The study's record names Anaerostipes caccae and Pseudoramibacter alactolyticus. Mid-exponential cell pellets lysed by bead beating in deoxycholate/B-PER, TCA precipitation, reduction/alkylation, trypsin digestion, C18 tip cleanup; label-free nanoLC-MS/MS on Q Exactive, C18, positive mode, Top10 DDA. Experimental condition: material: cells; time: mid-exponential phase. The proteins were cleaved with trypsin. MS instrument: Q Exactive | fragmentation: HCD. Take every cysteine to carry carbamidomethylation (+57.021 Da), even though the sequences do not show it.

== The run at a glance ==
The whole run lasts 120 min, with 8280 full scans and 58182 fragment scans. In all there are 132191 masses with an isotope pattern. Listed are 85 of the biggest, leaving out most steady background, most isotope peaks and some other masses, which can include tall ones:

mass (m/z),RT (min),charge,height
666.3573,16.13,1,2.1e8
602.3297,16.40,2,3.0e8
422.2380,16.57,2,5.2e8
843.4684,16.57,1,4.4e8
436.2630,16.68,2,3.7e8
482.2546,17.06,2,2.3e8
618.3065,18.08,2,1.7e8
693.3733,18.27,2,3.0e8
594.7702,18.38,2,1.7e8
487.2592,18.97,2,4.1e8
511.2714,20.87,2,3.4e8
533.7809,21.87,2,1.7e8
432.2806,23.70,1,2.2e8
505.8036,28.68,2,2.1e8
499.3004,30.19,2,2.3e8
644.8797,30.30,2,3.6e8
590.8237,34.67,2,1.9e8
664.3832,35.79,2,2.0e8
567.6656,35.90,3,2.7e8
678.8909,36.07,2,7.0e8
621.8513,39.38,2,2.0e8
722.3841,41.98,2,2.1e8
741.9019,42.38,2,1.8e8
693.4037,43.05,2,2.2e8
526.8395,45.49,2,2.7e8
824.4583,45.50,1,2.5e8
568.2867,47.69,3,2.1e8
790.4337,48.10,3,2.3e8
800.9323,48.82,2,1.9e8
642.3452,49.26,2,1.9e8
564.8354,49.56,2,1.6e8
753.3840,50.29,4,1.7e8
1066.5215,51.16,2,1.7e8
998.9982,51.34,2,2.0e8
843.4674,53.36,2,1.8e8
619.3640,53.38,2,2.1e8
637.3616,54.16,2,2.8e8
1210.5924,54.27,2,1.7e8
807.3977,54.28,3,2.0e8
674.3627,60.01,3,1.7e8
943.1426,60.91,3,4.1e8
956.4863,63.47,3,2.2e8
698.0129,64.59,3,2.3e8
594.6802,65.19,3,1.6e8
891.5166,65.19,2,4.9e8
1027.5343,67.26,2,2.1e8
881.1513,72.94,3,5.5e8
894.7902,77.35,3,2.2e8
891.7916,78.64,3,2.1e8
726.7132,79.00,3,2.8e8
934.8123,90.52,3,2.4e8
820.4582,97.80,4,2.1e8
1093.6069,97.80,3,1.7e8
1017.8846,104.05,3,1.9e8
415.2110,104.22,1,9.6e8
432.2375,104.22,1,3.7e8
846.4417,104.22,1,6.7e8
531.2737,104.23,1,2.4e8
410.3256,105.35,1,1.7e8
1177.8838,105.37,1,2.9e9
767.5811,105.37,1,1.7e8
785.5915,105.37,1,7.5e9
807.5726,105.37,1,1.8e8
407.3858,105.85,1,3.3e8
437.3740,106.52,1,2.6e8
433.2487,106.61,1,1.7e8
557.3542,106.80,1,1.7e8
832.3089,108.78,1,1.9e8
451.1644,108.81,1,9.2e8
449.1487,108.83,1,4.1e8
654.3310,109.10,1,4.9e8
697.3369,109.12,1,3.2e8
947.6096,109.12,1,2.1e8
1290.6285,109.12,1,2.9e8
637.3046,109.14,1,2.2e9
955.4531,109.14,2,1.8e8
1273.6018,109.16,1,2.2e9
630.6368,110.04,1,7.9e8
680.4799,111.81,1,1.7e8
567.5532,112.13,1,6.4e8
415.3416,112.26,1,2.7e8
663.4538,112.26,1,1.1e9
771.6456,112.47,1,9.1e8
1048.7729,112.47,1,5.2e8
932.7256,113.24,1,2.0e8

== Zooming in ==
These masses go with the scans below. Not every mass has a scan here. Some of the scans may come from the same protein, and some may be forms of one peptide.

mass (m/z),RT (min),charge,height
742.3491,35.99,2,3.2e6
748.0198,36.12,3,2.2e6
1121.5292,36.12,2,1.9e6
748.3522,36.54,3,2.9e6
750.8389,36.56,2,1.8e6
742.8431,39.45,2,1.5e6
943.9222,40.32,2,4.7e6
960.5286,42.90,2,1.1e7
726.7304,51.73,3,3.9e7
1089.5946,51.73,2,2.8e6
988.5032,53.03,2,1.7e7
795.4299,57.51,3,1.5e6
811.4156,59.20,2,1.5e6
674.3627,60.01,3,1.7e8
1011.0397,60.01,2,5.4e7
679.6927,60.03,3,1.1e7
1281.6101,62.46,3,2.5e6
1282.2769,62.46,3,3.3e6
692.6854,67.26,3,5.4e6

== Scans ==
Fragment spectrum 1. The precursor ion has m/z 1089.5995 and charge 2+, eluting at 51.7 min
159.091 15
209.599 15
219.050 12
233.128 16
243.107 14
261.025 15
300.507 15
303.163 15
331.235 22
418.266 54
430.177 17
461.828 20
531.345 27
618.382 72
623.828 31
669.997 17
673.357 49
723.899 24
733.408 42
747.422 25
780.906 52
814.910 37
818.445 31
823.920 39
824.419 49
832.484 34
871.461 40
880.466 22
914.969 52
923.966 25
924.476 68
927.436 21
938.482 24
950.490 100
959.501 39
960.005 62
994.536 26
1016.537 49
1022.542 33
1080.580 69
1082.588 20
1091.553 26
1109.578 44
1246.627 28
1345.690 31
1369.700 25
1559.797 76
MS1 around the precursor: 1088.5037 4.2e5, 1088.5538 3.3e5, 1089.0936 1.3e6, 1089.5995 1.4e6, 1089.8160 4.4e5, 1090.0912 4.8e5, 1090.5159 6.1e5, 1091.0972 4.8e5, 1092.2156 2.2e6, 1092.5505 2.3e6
Proposed sequence: RTFATGIAGFSHVVDSLSAIK isolated at M+1
Probability correct: 90%
Alternatives: none close
Peak assignments: 331.235 -> y3, 418.266 -> y4, 531.345 -> y5, 618.382 -> y6, 623.828 -> b12 2+, 673.357 -> b13 2+, 733.408 -> y7, 747.422 -> b7, 814.910 -> b16-H2O 2+, 818.445 -> b8, 823.920 -> b16 2+, 824.419 -> b16 2+ 13C, 832.484 -> y8, 871.461 -> b17-H2O 2+, 880.466 -> b17 2+, 914.969 -> b18-H2O 2+, 923.966 -> b18 2+, 924.476 -> b18 2+ 13C, 950.490 -> b19-H2O 2+, 959.501 -> b19 2+, 960.005 -> b19 2+ 13C, 1022.542 -> b10, 1080.580 -> precursor-NH3 2+, 1091.553 -> b11-H2O, 1109.578 -> b11, 1246.627 -> b12, 1345.690 -> b13, 1559.797 -> b15

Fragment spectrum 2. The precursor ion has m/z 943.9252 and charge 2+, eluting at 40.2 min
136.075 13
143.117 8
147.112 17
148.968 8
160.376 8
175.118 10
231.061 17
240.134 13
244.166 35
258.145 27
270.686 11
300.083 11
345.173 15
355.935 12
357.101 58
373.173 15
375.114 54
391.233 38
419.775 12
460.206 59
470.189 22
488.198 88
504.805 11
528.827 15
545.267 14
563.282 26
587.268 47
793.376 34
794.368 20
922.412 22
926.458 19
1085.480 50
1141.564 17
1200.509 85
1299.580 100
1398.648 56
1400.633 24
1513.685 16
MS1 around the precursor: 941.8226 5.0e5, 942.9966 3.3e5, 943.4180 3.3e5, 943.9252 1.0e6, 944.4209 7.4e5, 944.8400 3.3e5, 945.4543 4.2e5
Proposed sequence: DDSGLVVDYETEGDFPK isolated at M+1
Probability correct: 99%
Alternatives: none close
Peak assignments: 136.075 -> imm Y, 147.112 -> y1, 231.061 -> b2, 240.134 -> internal SGL-H2O, 244.166 -> y2, 258.145 -> internal SGL, 300.083 -> b3-H2O, 357.101 -> b4-H2O, 373.173 -> internal DSGL, 375.114 -> b4, 391.233 -> y3, 460.206 -> a5, 470.189 -> b5-H2O, 488.198 -> b5, 545.267 -> y5-H2O, 563.282 -> y5, 587.268 -> b6, 793.376 -> y7, 922.412 -> y8, 1085.480 -> y9, 1200.509 -> y10, 1299.580 -> y11, 1398.648 -> y12

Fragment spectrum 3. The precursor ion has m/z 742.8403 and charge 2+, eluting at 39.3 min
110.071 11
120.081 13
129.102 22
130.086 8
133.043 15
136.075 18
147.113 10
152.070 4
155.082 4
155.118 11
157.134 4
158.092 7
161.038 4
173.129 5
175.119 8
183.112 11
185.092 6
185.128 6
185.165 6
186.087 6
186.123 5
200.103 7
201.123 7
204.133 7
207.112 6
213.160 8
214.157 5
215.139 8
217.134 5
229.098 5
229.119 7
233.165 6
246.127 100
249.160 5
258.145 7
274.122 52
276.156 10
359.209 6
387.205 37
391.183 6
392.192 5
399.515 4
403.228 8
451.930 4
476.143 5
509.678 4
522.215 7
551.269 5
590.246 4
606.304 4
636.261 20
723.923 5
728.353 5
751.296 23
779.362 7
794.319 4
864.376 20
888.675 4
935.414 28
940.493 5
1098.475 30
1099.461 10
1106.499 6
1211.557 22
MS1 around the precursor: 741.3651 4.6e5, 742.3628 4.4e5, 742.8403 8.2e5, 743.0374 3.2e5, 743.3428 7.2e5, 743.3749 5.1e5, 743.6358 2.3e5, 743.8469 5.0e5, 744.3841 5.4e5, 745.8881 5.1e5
Proposed sequence: CLLYAIN[+0.9840]GGMDEK
Probability correct: 99%
Alternatives: none close
Peak assignments: 129.102 -> y1-H2O, 130.086 -> y1-NH3, 133.043 -> a1, 136.075 -> imm Y, 147.113 -> y1, 157.134 -> internal AI-CO, 185.128 -> internal AI, 201.123 -> internal IN[+0.9840]-CO, 229.119 -> internal IN[+0.9840], 246.127 -> a2, 258.145 -> y2-H2O, 274.122 -> b2, 276.156 -> y2, 359.209 -> a3, 387.205 -> b3, 391.183 -> y3, 636.261 -> y6, 751.296 -> y7, 864.376 -> y8, 935.414 -> y9, 1098.475 -> y10, 1211.557 -> y11

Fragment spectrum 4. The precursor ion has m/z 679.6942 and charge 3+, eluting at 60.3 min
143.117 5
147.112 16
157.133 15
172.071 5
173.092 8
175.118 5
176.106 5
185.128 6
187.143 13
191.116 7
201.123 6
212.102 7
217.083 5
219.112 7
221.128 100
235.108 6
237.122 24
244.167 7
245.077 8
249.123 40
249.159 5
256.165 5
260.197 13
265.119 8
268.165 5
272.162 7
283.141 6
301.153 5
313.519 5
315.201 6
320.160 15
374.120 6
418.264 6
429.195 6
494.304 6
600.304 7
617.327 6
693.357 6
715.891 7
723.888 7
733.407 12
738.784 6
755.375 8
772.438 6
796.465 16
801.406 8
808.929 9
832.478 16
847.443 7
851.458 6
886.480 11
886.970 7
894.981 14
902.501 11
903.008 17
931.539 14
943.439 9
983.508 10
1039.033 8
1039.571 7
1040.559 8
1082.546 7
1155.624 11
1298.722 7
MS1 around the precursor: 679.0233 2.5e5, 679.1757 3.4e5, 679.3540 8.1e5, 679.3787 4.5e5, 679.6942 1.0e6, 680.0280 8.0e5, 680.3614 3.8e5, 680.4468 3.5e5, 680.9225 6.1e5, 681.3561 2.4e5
Proposed sequence: not identified

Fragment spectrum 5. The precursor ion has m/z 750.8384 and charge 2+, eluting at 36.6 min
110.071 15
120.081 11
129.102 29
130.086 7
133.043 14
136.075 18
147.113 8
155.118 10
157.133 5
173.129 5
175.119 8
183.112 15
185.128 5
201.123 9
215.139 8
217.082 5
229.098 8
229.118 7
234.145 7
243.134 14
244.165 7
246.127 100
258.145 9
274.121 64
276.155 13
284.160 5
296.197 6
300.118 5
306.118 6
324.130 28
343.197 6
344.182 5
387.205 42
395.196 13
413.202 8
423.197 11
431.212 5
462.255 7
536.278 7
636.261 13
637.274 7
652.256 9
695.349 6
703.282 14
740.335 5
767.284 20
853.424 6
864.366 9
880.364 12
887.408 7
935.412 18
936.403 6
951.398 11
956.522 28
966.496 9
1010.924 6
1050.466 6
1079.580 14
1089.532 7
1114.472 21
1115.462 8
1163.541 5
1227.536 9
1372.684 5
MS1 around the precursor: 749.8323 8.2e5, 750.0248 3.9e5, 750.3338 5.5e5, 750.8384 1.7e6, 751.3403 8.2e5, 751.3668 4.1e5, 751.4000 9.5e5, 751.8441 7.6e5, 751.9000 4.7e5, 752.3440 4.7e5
Compared with scan 3, the neutral mass is about 16.00 Da heavier. The peaks in common include that scan's b2, b3, y1 and y2. Moved by the same mass: scan 3's y6 to 652.256, y7 to 767.284, y8 to 880.364, y9 to 951.398, y10 to 1114.472.
Proposed sequence: CLLYAIN[+0.9840]GGM[+15.9949]DEK
Probability correct: 99%
Alternatives: none close
Peak assignments: 129.102 -> y1-H2O, 130.086 -> y1-NH3, 133.043 -> a1, 136.075 -> imm Y, 147.113 -> y1, 157.133 -> internal AI-CO, 185.128 -> internal AI, 201.123 -> internal IN[+0.9840]-CO, 229.118 -> internal IN[+0.9840], 246.127 -> a2, 258.145 -> y2-H2O, 274.121 -> b2, 276.155 -> y2, 387.205 -> b3, 652.256 -> y6, 703.282 -> y7-CH4SO, 767.284 -> y7, 880.364 -> y8, 887.408 -> y9-CH4SO, 951.398 -> y9, 1050.466 -> y10-CH4SO, 1114.472 -> y10, 1227.536 -> y11

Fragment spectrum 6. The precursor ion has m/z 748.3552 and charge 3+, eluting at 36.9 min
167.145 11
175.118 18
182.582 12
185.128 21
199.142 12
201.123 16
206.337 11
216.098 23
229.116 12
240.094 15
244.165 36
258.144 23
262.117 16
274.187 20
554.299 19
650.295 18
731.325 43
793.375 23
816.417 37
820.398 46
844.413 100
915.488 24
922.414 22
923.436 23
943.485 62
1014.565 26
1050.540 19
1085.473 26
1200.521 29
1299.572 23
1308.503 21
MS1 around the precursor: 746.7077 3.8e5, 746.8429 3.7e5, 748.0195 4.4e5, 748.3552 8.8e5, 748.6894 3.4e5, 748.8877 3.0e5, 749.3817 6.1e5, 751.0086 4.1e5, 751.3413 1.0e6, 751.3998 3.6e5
Proposed sequence: TVRDDSGLVVDYETEGDFPK isolated at M+1
Probability correct: 90%
Alternatives: none close
Peak assignments: 199.142 -> internal VV, 201.123 -> b2, 244.165 -> y2, 258.144 -> internal SGL, 650.295 -> y11 2+, 731.325 -> b7, 793.375 -> y7, 816.417 -> a8, 844.413 -> b8, 915.488 -> a9, 922.414 -> y8, 943.485 -> b9, 1085.473 -> y9, 1200.521 -> y10, 1299.572 -> y11

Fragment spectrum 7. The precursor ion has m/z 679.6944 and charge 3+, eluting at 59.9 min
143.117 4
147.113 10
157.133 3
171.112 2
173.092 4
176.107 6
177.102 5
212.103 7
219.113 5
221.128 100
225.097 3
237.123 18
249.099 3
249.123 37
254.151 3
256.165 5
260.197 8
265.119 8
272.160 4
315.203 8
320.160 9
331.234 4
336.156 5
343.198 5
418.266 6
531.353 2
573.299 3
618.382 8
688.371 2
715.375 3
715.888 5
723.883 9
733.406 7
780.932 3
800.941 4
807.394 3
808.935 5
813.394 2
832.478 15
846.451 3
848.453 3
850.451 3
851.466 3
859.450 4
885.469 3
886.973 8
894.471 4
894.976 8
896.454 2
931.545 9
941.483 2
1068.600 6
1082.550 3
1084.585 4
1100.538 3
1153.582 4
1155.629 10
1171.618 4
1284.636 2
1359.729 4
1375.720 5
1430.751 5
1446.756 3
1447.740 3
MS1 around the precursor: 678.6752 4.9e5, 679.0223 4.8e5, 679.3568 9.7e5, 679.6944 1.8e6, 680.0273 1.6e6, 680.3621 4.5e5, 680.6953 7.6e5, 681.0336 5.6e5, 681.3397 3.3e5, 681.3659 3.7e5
Proposed sequence: unassigned

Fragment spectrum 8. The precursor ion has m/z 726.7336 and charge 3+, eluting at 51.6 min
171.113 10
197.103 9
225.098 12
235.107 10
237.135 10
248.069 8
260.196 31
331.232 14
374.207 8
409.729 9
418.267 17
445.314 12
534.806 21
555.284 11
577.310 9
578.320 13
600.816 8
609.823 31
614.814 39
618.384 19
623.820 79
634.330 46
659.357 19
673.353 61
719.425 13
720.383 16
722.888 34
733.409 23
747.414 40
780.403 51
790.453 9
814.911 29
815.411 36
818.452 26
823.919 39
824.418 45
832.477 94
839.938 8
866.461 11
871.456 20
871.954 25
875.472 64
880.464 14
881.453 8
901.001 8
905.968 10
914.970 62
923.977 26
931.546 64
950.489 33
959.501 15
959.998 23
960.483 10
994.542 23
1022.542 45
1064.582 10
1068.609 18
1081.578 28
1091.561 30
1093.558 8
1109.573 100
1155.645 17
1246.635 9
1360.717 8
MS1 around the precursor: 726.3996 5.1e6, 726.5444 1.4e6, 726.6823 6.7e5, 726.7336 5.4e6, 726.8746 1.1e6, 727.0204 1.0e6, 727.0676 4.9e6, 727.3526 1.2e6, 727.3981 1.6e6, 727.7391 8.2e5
Proposed sequence: RTFATGIAGFSHVVDSLSAIK isolated at M+1
Probability correct: 99%
Alternatives: none close
Peak assignments: 171.113 -> internal GI, 197.103 -> internal SH-CO, 225.098 -> internal SH, 235.107 -> internal FS, 237.135 -> internal HV, 260.196 -> y2, 331.232 -> y3, 374.207 -> b7 2+, 409.729 -> b8 2+, 418.267 -> y4, 534.806 -> y10 2+, 577.310 -> b5, 578.320 -> y11 2+, 614.814 -> b12-H2O 2+, 618.384 -> y6, 623.820 -> b12 2+, 634.330 -> b6, 673.353 -> b13 2+, 719.425 -> a7, 722.888 -> b14 2+, 733.409 -> y7, 747.414 -> b7, 780.403 -> b15 2+, 790.453 -> a8, 814.911 -> b16-H2O 2+, 815.411 -> b16-NH3 2+, 818.452 -> b8, 823.919 -> b16 2+, 824.418 -> b16 2+ 13C, 832.477 -> y8, 871.456 -> b17-H2O 2+, 871.954 -> b17-NH3 2+, 875.472 -> b9, 880.464 -> b17 2+, 914.970 -> b18-H2O 2+, 923.977 -> b18 2+, 931.546 -> y9, 950.489 -> b19-H2O 2+, 959.501 -> b19 2+, 959.998 -> b19 2+ 13C, 994.542 -> a10, 1022.542 -> b10, 1068.609 -> y10, 1081.578 -> a11, 1091.561 -> b11-H2O, 1109.573 -> b11, 1155.645 -> y11, 1246.635 -> b12

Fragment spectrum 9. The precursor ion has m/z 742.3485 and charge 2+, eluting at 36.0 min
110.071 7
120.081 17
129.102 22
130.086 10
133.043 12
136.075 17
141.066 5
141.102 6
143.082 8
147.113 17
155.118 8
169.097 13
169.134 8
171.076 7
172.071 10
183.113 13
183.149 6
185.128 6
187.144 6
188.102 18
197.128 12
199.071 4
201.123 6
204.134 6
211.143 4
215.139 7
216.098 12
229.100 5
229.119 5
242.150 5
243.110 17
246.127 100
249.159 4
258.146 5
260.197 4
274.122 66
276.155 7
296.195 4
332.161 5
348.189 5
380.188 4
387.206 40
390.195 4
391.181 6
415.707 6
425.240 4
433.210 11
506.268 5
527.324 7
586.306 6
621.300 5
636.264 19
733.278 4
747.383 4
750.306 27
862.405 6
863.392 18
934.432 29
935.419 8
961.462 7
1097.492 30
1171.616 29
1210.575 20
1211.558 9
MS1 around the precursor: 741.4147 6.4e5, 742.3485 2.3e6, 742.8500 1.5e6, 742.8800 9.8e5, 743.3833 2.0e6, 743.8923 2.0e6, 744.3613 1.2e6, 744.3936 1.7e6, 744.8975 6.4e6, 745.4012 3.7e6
Compared with scan 3, the neutral mass is about 0.98 Da lighter. The peaks in common include that scan's b2, b3, y1, y2, y3 and y6. Moved by the same mass: that scan's y7 to 750.306, y8 to 863.392, y9 to 934.432, y10 to 1097.492, y11 to 1210.575.
Proposed sequence: CLLYAINGGMDEK
Probability correct: 99%
Alternatives: none close
Peak assignments: 129.102 -> y1-H2O, 130.086 -> y1-NH3, 133.043 -> a1, 136.075 -> imm Y, 147.113 -> y1, 185.128 -> internal AI, 246.127 -> a2, 258.146 -> y2-H2O, 274.122 -> b2, 276.155 -> y2, 348.189 -> internal LYA, 387.206 -> b3, 391.181 -> y3, 621.300 -> b5, 636.264 -> y6, 733.278 -> y7-NH3, 750.306 -> y7, 863.392 -> y8, 934.432 -> y9, 1097.492 -> y10, 1210.575 -> y11
Probably mixed in: GNAAPIVDIEAVCR, 2+, precursor 742.88. Ions: 172.071 -> b2, 243.110 -> b3, 747.383 -> y6, 862.405 -> y7, 1171.616 -> y10

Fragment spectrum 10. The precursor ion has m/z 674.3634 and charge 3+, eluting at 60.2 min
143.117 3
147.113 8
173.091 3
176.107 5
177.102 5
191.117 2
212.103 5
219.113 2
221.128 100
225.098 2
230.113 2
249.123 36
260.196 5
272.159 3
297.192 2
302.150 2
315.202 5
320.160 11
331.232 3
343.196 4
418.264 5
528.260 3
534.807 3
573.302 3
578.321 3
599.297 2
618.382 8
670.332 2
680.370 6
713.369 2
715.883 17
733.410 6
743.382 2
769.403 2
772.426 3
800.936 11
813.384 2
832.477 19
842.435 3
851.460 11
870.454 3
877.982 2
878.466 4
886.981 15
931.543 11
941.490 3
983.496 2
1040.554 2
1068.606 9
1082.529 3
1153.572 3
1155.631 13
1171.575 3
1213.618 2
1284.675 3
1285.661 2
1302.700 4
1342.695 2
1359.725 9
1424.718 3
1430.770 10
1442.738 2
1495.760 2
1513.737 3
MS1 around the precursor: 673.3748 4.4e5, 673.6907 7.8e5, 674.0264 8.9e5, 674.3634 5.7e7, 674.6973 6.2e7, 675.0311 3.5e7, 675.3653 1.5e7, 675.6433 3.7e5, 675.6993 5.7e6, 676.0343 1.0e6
Proposed sequence: TFATGIAGFSHVVDSLSAIK
Probability correct: 99%
Alternatives: none close
Peak assignments: 147.113 -> y1, 173.091 -> internal AT, 191.117 -> internal FA-CO, 212.103 -> internal ATG-H2O, 219.113 -> internal FA, 221.128 -> a2, 225.098 -> internal SH, 230.113 -> internal ATG, 249.123 -> b2, 260.196 -> y2, 272.159 -> internal TGI, 302.150 -> b3-H2O, 320.160 -> b3, 331.232 -> y3, 343.196 -> internal ATGI, 418.264 -> y4, 534.807 -> y10 2+, 573.302 -> b6-H2O, 578.321 -> y11 2+, 618.382 -> y6, 680.370 -> y13 2+, 715.883 -> y14 2+, 733.410 -> y7, 772.426 -> y15 2+, 800.936 -> y16 2+, 832.477 -> y8, 851.460 -> y17 2+, 877.982 -> y18-H2O 2+, 878.466 -> y18-NH3 2+, 886.981 -> y18 2+, 931.543 -> y9, 1068.606 -> y10, 1155.631 -> y11, 1171.575 -> b12-H2O, 1302.700 -> y12, 1342.695 -> y13-NH3, 1359.725 -> y13, 1430.770 -> y14

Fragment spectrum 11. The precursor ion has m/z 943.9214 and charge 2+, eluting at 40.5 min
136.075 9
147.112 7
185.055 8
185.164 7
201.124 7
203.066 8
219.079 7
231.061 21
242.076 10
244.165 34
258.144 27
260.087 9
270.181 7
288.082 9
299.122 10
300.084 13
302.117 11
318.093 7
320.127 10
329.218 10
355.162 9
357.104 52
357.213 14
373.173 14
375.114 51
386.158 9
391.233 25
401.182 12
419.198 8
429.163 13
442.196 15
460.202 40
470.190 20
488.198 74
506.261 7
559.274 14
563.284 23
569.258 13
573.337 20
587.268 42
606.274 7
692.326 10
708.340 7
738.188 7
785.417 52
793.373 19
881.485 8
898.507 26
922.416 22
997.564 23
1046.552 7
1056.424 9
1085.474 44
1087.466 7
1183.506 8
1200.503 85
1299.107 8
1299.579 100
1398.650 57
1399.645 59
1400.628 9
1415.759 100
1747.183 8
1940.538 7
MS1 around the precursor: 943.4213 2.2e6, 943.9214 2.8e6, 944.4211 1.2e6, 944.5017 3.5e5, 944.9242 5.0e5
Proposed sequence: DDSGLVVDYETEGDFPK isolated at M+1
Probability correct: 99%
Alternatives: none close
Peak assignments: 136.075 -> imm Y, 147.112 -> y1, 203.066 -> a2, 231.061 -> b2, 242.076 -> internal DSG-H2O, 244.165 -> y2, 258.144 -> internal SGL, 260.087 -> internal DSG, 270.181 -> internal GLV, 300.084 -> b3-H2O, 318.093 -> b3, 357.104 -> b4-H2O, 357.213 -> internal SGLV, 373.173 -> internal DSGL, 375.114 -> b4, 391.233 -> y3, 460.202 -> a5, 470.190 -> b5-H2O, 488.198 -> b5, 506.261 -> y4, 559.274 -> a6, 563.284 -> y5, 569.258 -> b6-H2O, 587.268 -> b6, 692.326 -> y6, 793.373 -> y7, 922.416 -> y8, 1085.474 -> y9, 1200.503 -> y10, 1299.579 -> y11, 1398.650 -> y12, 1399.645 -> y12 13C

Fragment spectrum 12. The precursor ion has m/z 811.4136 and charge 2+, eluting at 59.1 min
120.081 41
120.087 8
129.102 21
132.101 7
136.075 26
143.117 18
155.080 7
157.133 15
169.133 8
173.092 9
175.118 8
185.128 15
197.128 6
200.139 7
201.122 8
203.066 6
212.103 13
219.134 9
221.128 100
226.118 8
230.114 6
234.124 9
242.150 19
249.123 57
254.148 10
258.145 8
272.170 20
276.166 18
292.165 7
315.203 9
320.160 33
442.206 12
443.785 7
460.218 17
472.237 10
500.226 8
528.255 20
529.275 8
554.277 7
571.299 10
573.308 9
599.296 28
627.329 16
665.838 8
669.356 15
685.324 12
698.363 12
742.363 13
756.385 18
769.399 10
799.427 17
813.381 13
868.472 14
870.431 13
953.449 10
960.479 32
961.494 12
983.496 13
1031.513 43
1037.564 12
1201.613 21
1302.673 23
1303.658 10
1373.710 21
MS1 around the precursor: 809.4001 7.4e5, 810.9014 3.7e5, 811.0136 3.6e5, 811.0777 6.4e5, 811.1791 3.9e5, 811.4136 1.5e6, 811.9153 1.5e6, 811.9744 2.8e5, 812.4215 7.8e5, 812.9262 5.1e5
Against scan 10, the neutral mass is about 399.26 Da lighter. The peaks in common include scan 10's b2 and b3. Shifted by that mass: that scan's y6 to 219.134 (y2 here), y10 to 669.356 (y6 here), y11 to 756.385 (y7 here), y13 to 960.479 (y9 here), y14 to 1031.513 (y10 here).
Proposed sequence: TFATGIAGFSHVVDSL
Probability correct: 99%
Alternatives: none close
Peak assignments: 120.081 -> imm F, 132.101 -> y1, 155.080 -> internal AT-H2O, 157.133 -> internal IA-CO, 173.092 -> internal AT, 185.128 -> internal IA, 201.122 -> y2-H2O, 203.066 -> internal DS, 212.103 -> internal ATG-H2O, 219.134 -> y2, 221.128 -> a2, 230.114 -> internal ATG, 242.150 -> internal GIA, 249.123 -> b2, 292.165 -> a3, 320.160 -> b3, 460.218 -> b5-H2O, 573.308 -> b6-H2O, 669.356 -> y6, 756.385 -> y7, 960.479 -> y9, 1031.513 -> y10, 1201.613 -> y12, 1302.673 -> y13, 1373.710 -> y14

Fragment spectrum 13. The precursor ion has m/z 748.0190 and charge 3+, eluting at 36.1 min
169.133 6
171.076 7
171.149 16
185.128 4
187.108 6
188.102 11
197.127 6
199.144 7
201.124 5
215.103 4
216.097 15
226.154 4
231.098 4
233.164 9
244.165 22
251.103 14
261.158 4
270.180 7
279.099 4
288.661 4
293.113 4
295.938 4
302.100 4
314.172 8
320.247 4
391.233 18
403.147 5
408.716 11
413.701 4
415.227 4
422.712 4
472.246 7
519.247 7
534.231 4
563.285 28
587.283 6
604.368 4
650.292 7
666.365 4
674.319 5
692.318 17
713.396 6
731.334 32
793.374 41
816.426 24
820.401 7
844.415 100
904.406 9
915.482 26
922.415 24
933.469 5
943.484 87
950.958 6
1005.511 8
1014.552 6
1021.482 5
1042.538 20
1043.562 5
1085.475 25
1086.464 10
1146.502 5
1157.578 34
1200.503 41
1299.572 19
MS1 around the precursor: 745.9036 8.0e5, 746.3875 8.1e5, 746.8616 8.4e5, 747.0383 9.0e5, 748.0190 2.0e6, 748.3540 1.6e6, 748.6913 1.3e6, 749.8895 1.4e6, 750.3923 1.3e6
Proposed sequence: TVRDDSGLVVDYETEGDFPK
Probability correct: 90%
Alternatives: none close
Peak assignments: 171.149 -> internal VV-CO, 187.108 -> internal VD-CO, 199.144 -> internal VV, 201.124 -> b2, 215.103 -> internal VD, 226.154 -> y2-H2O, 231.098 -> internal ET, 244.165 -> y2, 251.103 -> internal DY-CO, 270.180 -> internal GLV, 279.099 -> internal DY, 293.113 -> internal YE, 302.100 -> internal EGD, 314.172 -> internal VVD, 391.233 -> y3, 403.147 -> internal TEGD, 413.701 -> b8-H2O 2+, 422.712 -> b8 2+, 472.246 -> b4, 534.231 -> y9-H2O 2+, 563.285 -> y5, 587.283 -> b5, 650.292 -> y11 2+, 674.319 -> b6, 692.318 -> y6, 731.334 -> b7, 793.374 -> y7, 816.426 -> a8, 844.415 -> b8, 904.406 -> y8-H2O, 922.415 -> y8, 943.484 -> b9, 1021.482 -> y18 2+, 1085.475 -> y9, 1157.578 -> b11, 1200.503 -> y10, 1299.572 -> y11

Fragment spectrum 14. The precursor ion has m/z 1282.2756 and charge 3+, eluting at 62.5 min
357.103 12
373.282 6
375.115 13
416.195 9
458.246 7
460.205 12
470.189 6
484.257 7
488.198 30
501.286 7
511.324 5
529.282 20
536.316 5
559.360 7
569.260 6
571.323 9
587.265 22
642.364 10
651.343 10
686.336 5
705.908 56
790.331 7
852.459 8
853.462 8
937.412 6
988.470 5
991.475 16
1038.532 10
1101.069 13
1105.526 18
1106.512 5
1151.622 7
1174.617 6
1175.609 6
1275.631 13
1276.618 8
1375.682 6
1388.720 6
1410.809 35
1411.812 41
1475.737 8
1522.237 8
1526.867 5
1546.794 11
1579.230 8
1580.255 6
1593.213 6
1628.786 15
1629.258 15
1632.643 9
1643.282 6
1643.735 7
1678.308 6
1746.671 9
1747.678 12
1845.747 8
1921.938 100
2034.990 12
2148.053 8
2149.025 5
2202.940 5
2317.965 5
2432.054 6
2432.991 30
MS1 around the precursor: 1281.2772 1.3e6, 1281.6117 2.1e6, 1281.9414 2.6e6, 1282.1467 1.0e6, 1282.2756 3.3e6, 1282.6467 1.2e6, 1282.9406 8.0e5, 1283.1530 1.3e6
Proposed sequence: DDSGLVVDYETEGDFPKYGN[+0.9840]DDPRADEIAVWLLK isolated at M+2
Probability correct: 90%
Alternatives: none close
Peak assignments: 357.103 -> b4-H2O, 373.282 -> y3, 375.115 -> b4, 460.205 -> a5, 470.189 -> b5-H2O, 488.198 -> b5, 559.360 -> y4, 569.260 -> b6-H2O, 587.265 -> b6, 686.336 -> b7, 705.908 -> y12 2+, 1101.069 -> y19 2+, 1375.682 -> y24 2+, 1410.809 -> y12, 1411.812 -> y12 13C, 1579.230 -> y27 2+, 1628.786 -> y28 2+, 1678.308 -> y29 2+, 2202.940 -> b20, 2317.965 -> b21, 2432.991 -> b22

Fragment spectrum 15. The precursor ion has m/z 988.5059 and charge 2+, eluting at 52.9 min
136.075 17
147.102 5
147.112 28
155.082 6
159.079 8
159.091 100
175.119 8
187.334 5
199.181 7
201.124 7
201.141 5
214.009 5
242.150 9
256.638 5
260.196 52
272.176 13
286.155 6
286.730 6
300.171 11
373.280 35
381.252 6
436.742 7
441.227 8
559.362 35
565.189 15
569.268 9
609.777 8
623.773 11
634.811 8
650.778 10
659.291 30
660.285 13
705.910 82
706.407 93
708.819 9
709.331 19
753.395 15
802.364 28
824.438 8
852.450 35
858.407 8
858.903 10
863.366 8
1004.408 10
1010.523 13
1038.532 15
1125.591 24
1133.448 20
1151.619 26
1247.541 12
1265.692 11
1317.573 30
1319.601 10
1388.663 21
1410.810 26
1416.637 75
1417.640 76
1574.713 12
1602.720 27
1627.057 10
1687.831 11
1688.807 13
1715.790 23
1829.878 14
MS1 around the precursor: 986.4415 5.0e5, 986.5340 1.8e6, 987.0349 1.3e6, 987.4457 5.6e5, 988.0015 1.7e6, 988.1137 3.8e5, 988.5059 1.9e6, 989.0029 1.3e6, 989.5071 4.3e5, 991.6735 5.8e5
Proposed sequence: YGNDDPRADEIAVWLLK isolated at M+1
Probability correct: 99%
Alternatives: none close
Peak assignments: 136.075 -> imm Y, 147.112 -> y1, 159.091 -> imm W, 260.196 -> y2, 272.176 -> internal WL-CO, 286.155 -> internal VW, 300.171 -> internal WL, 373.280 -> y3, 559.362 -> y4, 565.189 -> b5, 569.268 -> internal PRADE, 623.773 -> b11 2+, 650.778 -> b12-NH3 2+, 659.291 -> b12 2+, 705.910 -> y12 2+, 706.407 -> y12 2+ 13C, 708.819 -> b13 2+, 858.407 -> b15 2+, 858.903 -> b15 2+ 13C, 1004.408 -> b9, 1133.448 -> b10, 1317.573 -> b12, 1410.810 -> y12, 1416.637 -> b13, 1417.640 -> b13 13C, 1574.713 -> a14, 1602.720 -> b14, 1715.790 -> b15

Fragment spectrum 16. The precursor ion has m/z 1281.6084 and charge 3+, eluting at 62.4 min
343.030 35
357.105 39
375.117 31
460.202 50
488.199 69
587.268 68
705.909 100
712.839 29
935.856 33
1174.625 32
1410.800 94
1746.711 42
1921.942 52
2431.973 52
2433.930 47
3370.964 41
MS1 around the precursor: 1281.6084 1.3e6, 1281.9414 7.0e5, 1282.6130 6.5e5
Proposed sequence: DDSGLVVDYETEGDFPKYGNDDPRADEIAVWLLK isolated at M+1
Probability correct: 55%
Alternatives: DDSGLVVDYETEGDFPKYGN[+0.9840]DDPRADEIAVWLLK (confidence 5%)
The extra dalton could be deamidation or an isotope peak.
Peak assignments under the best match: 357.105 -> b4-H2O, 375.117 -> b4, 460.202 -> a5, 488.199 -> b5, 587.268 -> b6, 705.909 -> y12 2+, 1410.800 -> y12, 2431.973 -> b22

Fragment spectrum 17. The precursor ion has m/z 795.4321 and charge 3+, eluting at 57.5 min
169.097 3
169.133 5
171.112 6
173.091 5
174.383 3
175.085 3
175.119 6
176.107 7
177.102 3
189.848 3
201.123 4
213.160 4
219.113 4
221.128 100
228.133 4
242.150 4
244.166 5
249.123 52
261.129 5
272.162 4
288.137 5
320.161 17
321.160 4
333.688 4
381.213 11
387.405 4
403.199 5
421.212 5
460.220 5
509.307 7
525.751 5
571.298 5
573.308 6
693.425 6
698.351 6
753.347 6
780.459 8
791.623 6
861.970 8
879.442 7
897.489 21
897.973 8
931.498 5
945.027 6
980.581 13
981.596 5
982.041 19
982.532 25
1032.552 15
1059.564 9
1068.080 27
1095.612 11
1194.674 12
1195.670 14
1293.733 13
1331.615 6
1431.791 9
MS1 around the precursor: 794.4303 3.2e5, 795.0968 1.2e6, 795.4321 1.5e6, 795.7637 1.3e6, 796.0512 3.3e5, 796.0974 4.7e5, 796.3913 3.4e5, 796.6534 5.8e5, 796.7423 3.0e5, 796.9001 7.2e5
Proposed sequence: TFATGIAGFSHVVDSLSAIKYAK isolated at M+1
Probability correct: 99%
Alternatives: none close
Peak assignments: 171.112 -> internal GI, 173.091 -> internal AT, 201.123 -> y2-NH3, 219.113 -> internal FA, 221.128 -> a2, 242.150 -> internal GIA, 249.123 -> b2, 272.162 -> internal TGI, 320.161 -> b3, 381.213 -> y3, 403.199 -> b4-H2O, 421.212 -> b4, 460.220 -> b5-H2O, 509.307 -> y4, 573.308 -> b6-H2O, 693.425 -> y6, 780.459 -> y7, 945.027 -> y18-NH3 2+, 980.581 -> y9, 982.041 -> y19 2+, 1032.552 -> y20 2+, 1059.564 -> y21-NH3 2+, 1068.080 -> y21 2+, 1095.612 -> y10, 1194.674 -> y11, 1195.670 -> y11 13C, 1293.733 -> y12

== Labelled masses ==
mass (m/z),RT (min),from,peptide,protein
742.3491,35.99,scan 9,CLLYAINGGMDEK,pflB
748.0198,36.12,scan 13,TVRDDSGLVVDYETEGDFPK,pflB
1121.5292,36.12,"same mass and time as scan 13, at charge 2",TVRDDSGLVVDYETEGDFPK,pflB
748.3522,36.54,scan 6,TVRDDSGLVVDYETEGDFPK isolated at M+1,pflB
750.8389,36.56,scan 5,CLLYAIN[+0.9840]GGM[+15.9949]DEK,pflB
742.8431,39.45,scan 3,CLLYAIN[+0.9840]GGMDEK,pflB
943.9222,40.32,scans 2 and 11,DDSGLVVDYETEGDFPK isolated at M+1,pflB
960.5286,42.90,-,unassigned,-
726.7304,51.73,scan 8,RTFATGIAGFSHVVDSLSAIK isolated at M+1,pflB
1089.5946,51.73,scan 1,RTFATGIAGFSHVVDSLSAIK isolated at M+1,pflB
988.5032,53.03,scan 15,YGNDDPRADEIAVWLLK isolated at M+1,pflB
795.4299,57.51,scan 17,TFATGIAGFSHVVDSLSAIKYAK isolated at M+1,pflB
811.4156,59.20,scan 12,TFATGIAGFSHVVDSL,pflB
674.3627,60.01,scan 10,TFATGIAGFSHVVDSLSAIK,pflB
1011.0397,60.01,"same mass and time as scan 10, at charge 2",TFATGIAGFSHVVDSLSAIK,pflB
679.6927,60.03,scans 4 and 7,unassigned,-
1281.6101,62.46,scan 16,DDSGLVVDYETEGDFPKYGNDDPRADEIAVWLLK isolated at M+1 (uncertain),"pflB, if the peptide is right"
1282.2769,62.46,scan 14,DDSGLVVDYETEGDFPKYGN[+0.9840]DDPRADEIAVWLLK isolated at M+2,pflB
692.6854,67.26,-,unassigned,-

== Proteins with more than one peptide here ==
- Scans 1, 2, 3, 5, 6, 8, 9, 10, 11, 12, 13, 14, 15 and 17: 9 peptides of Formate acetyltransferase (pflB, E6MHQ6). These scans cover residues 433-445, 512-535 and 538-574 of its 748 residues. Scan 16 may belong here too.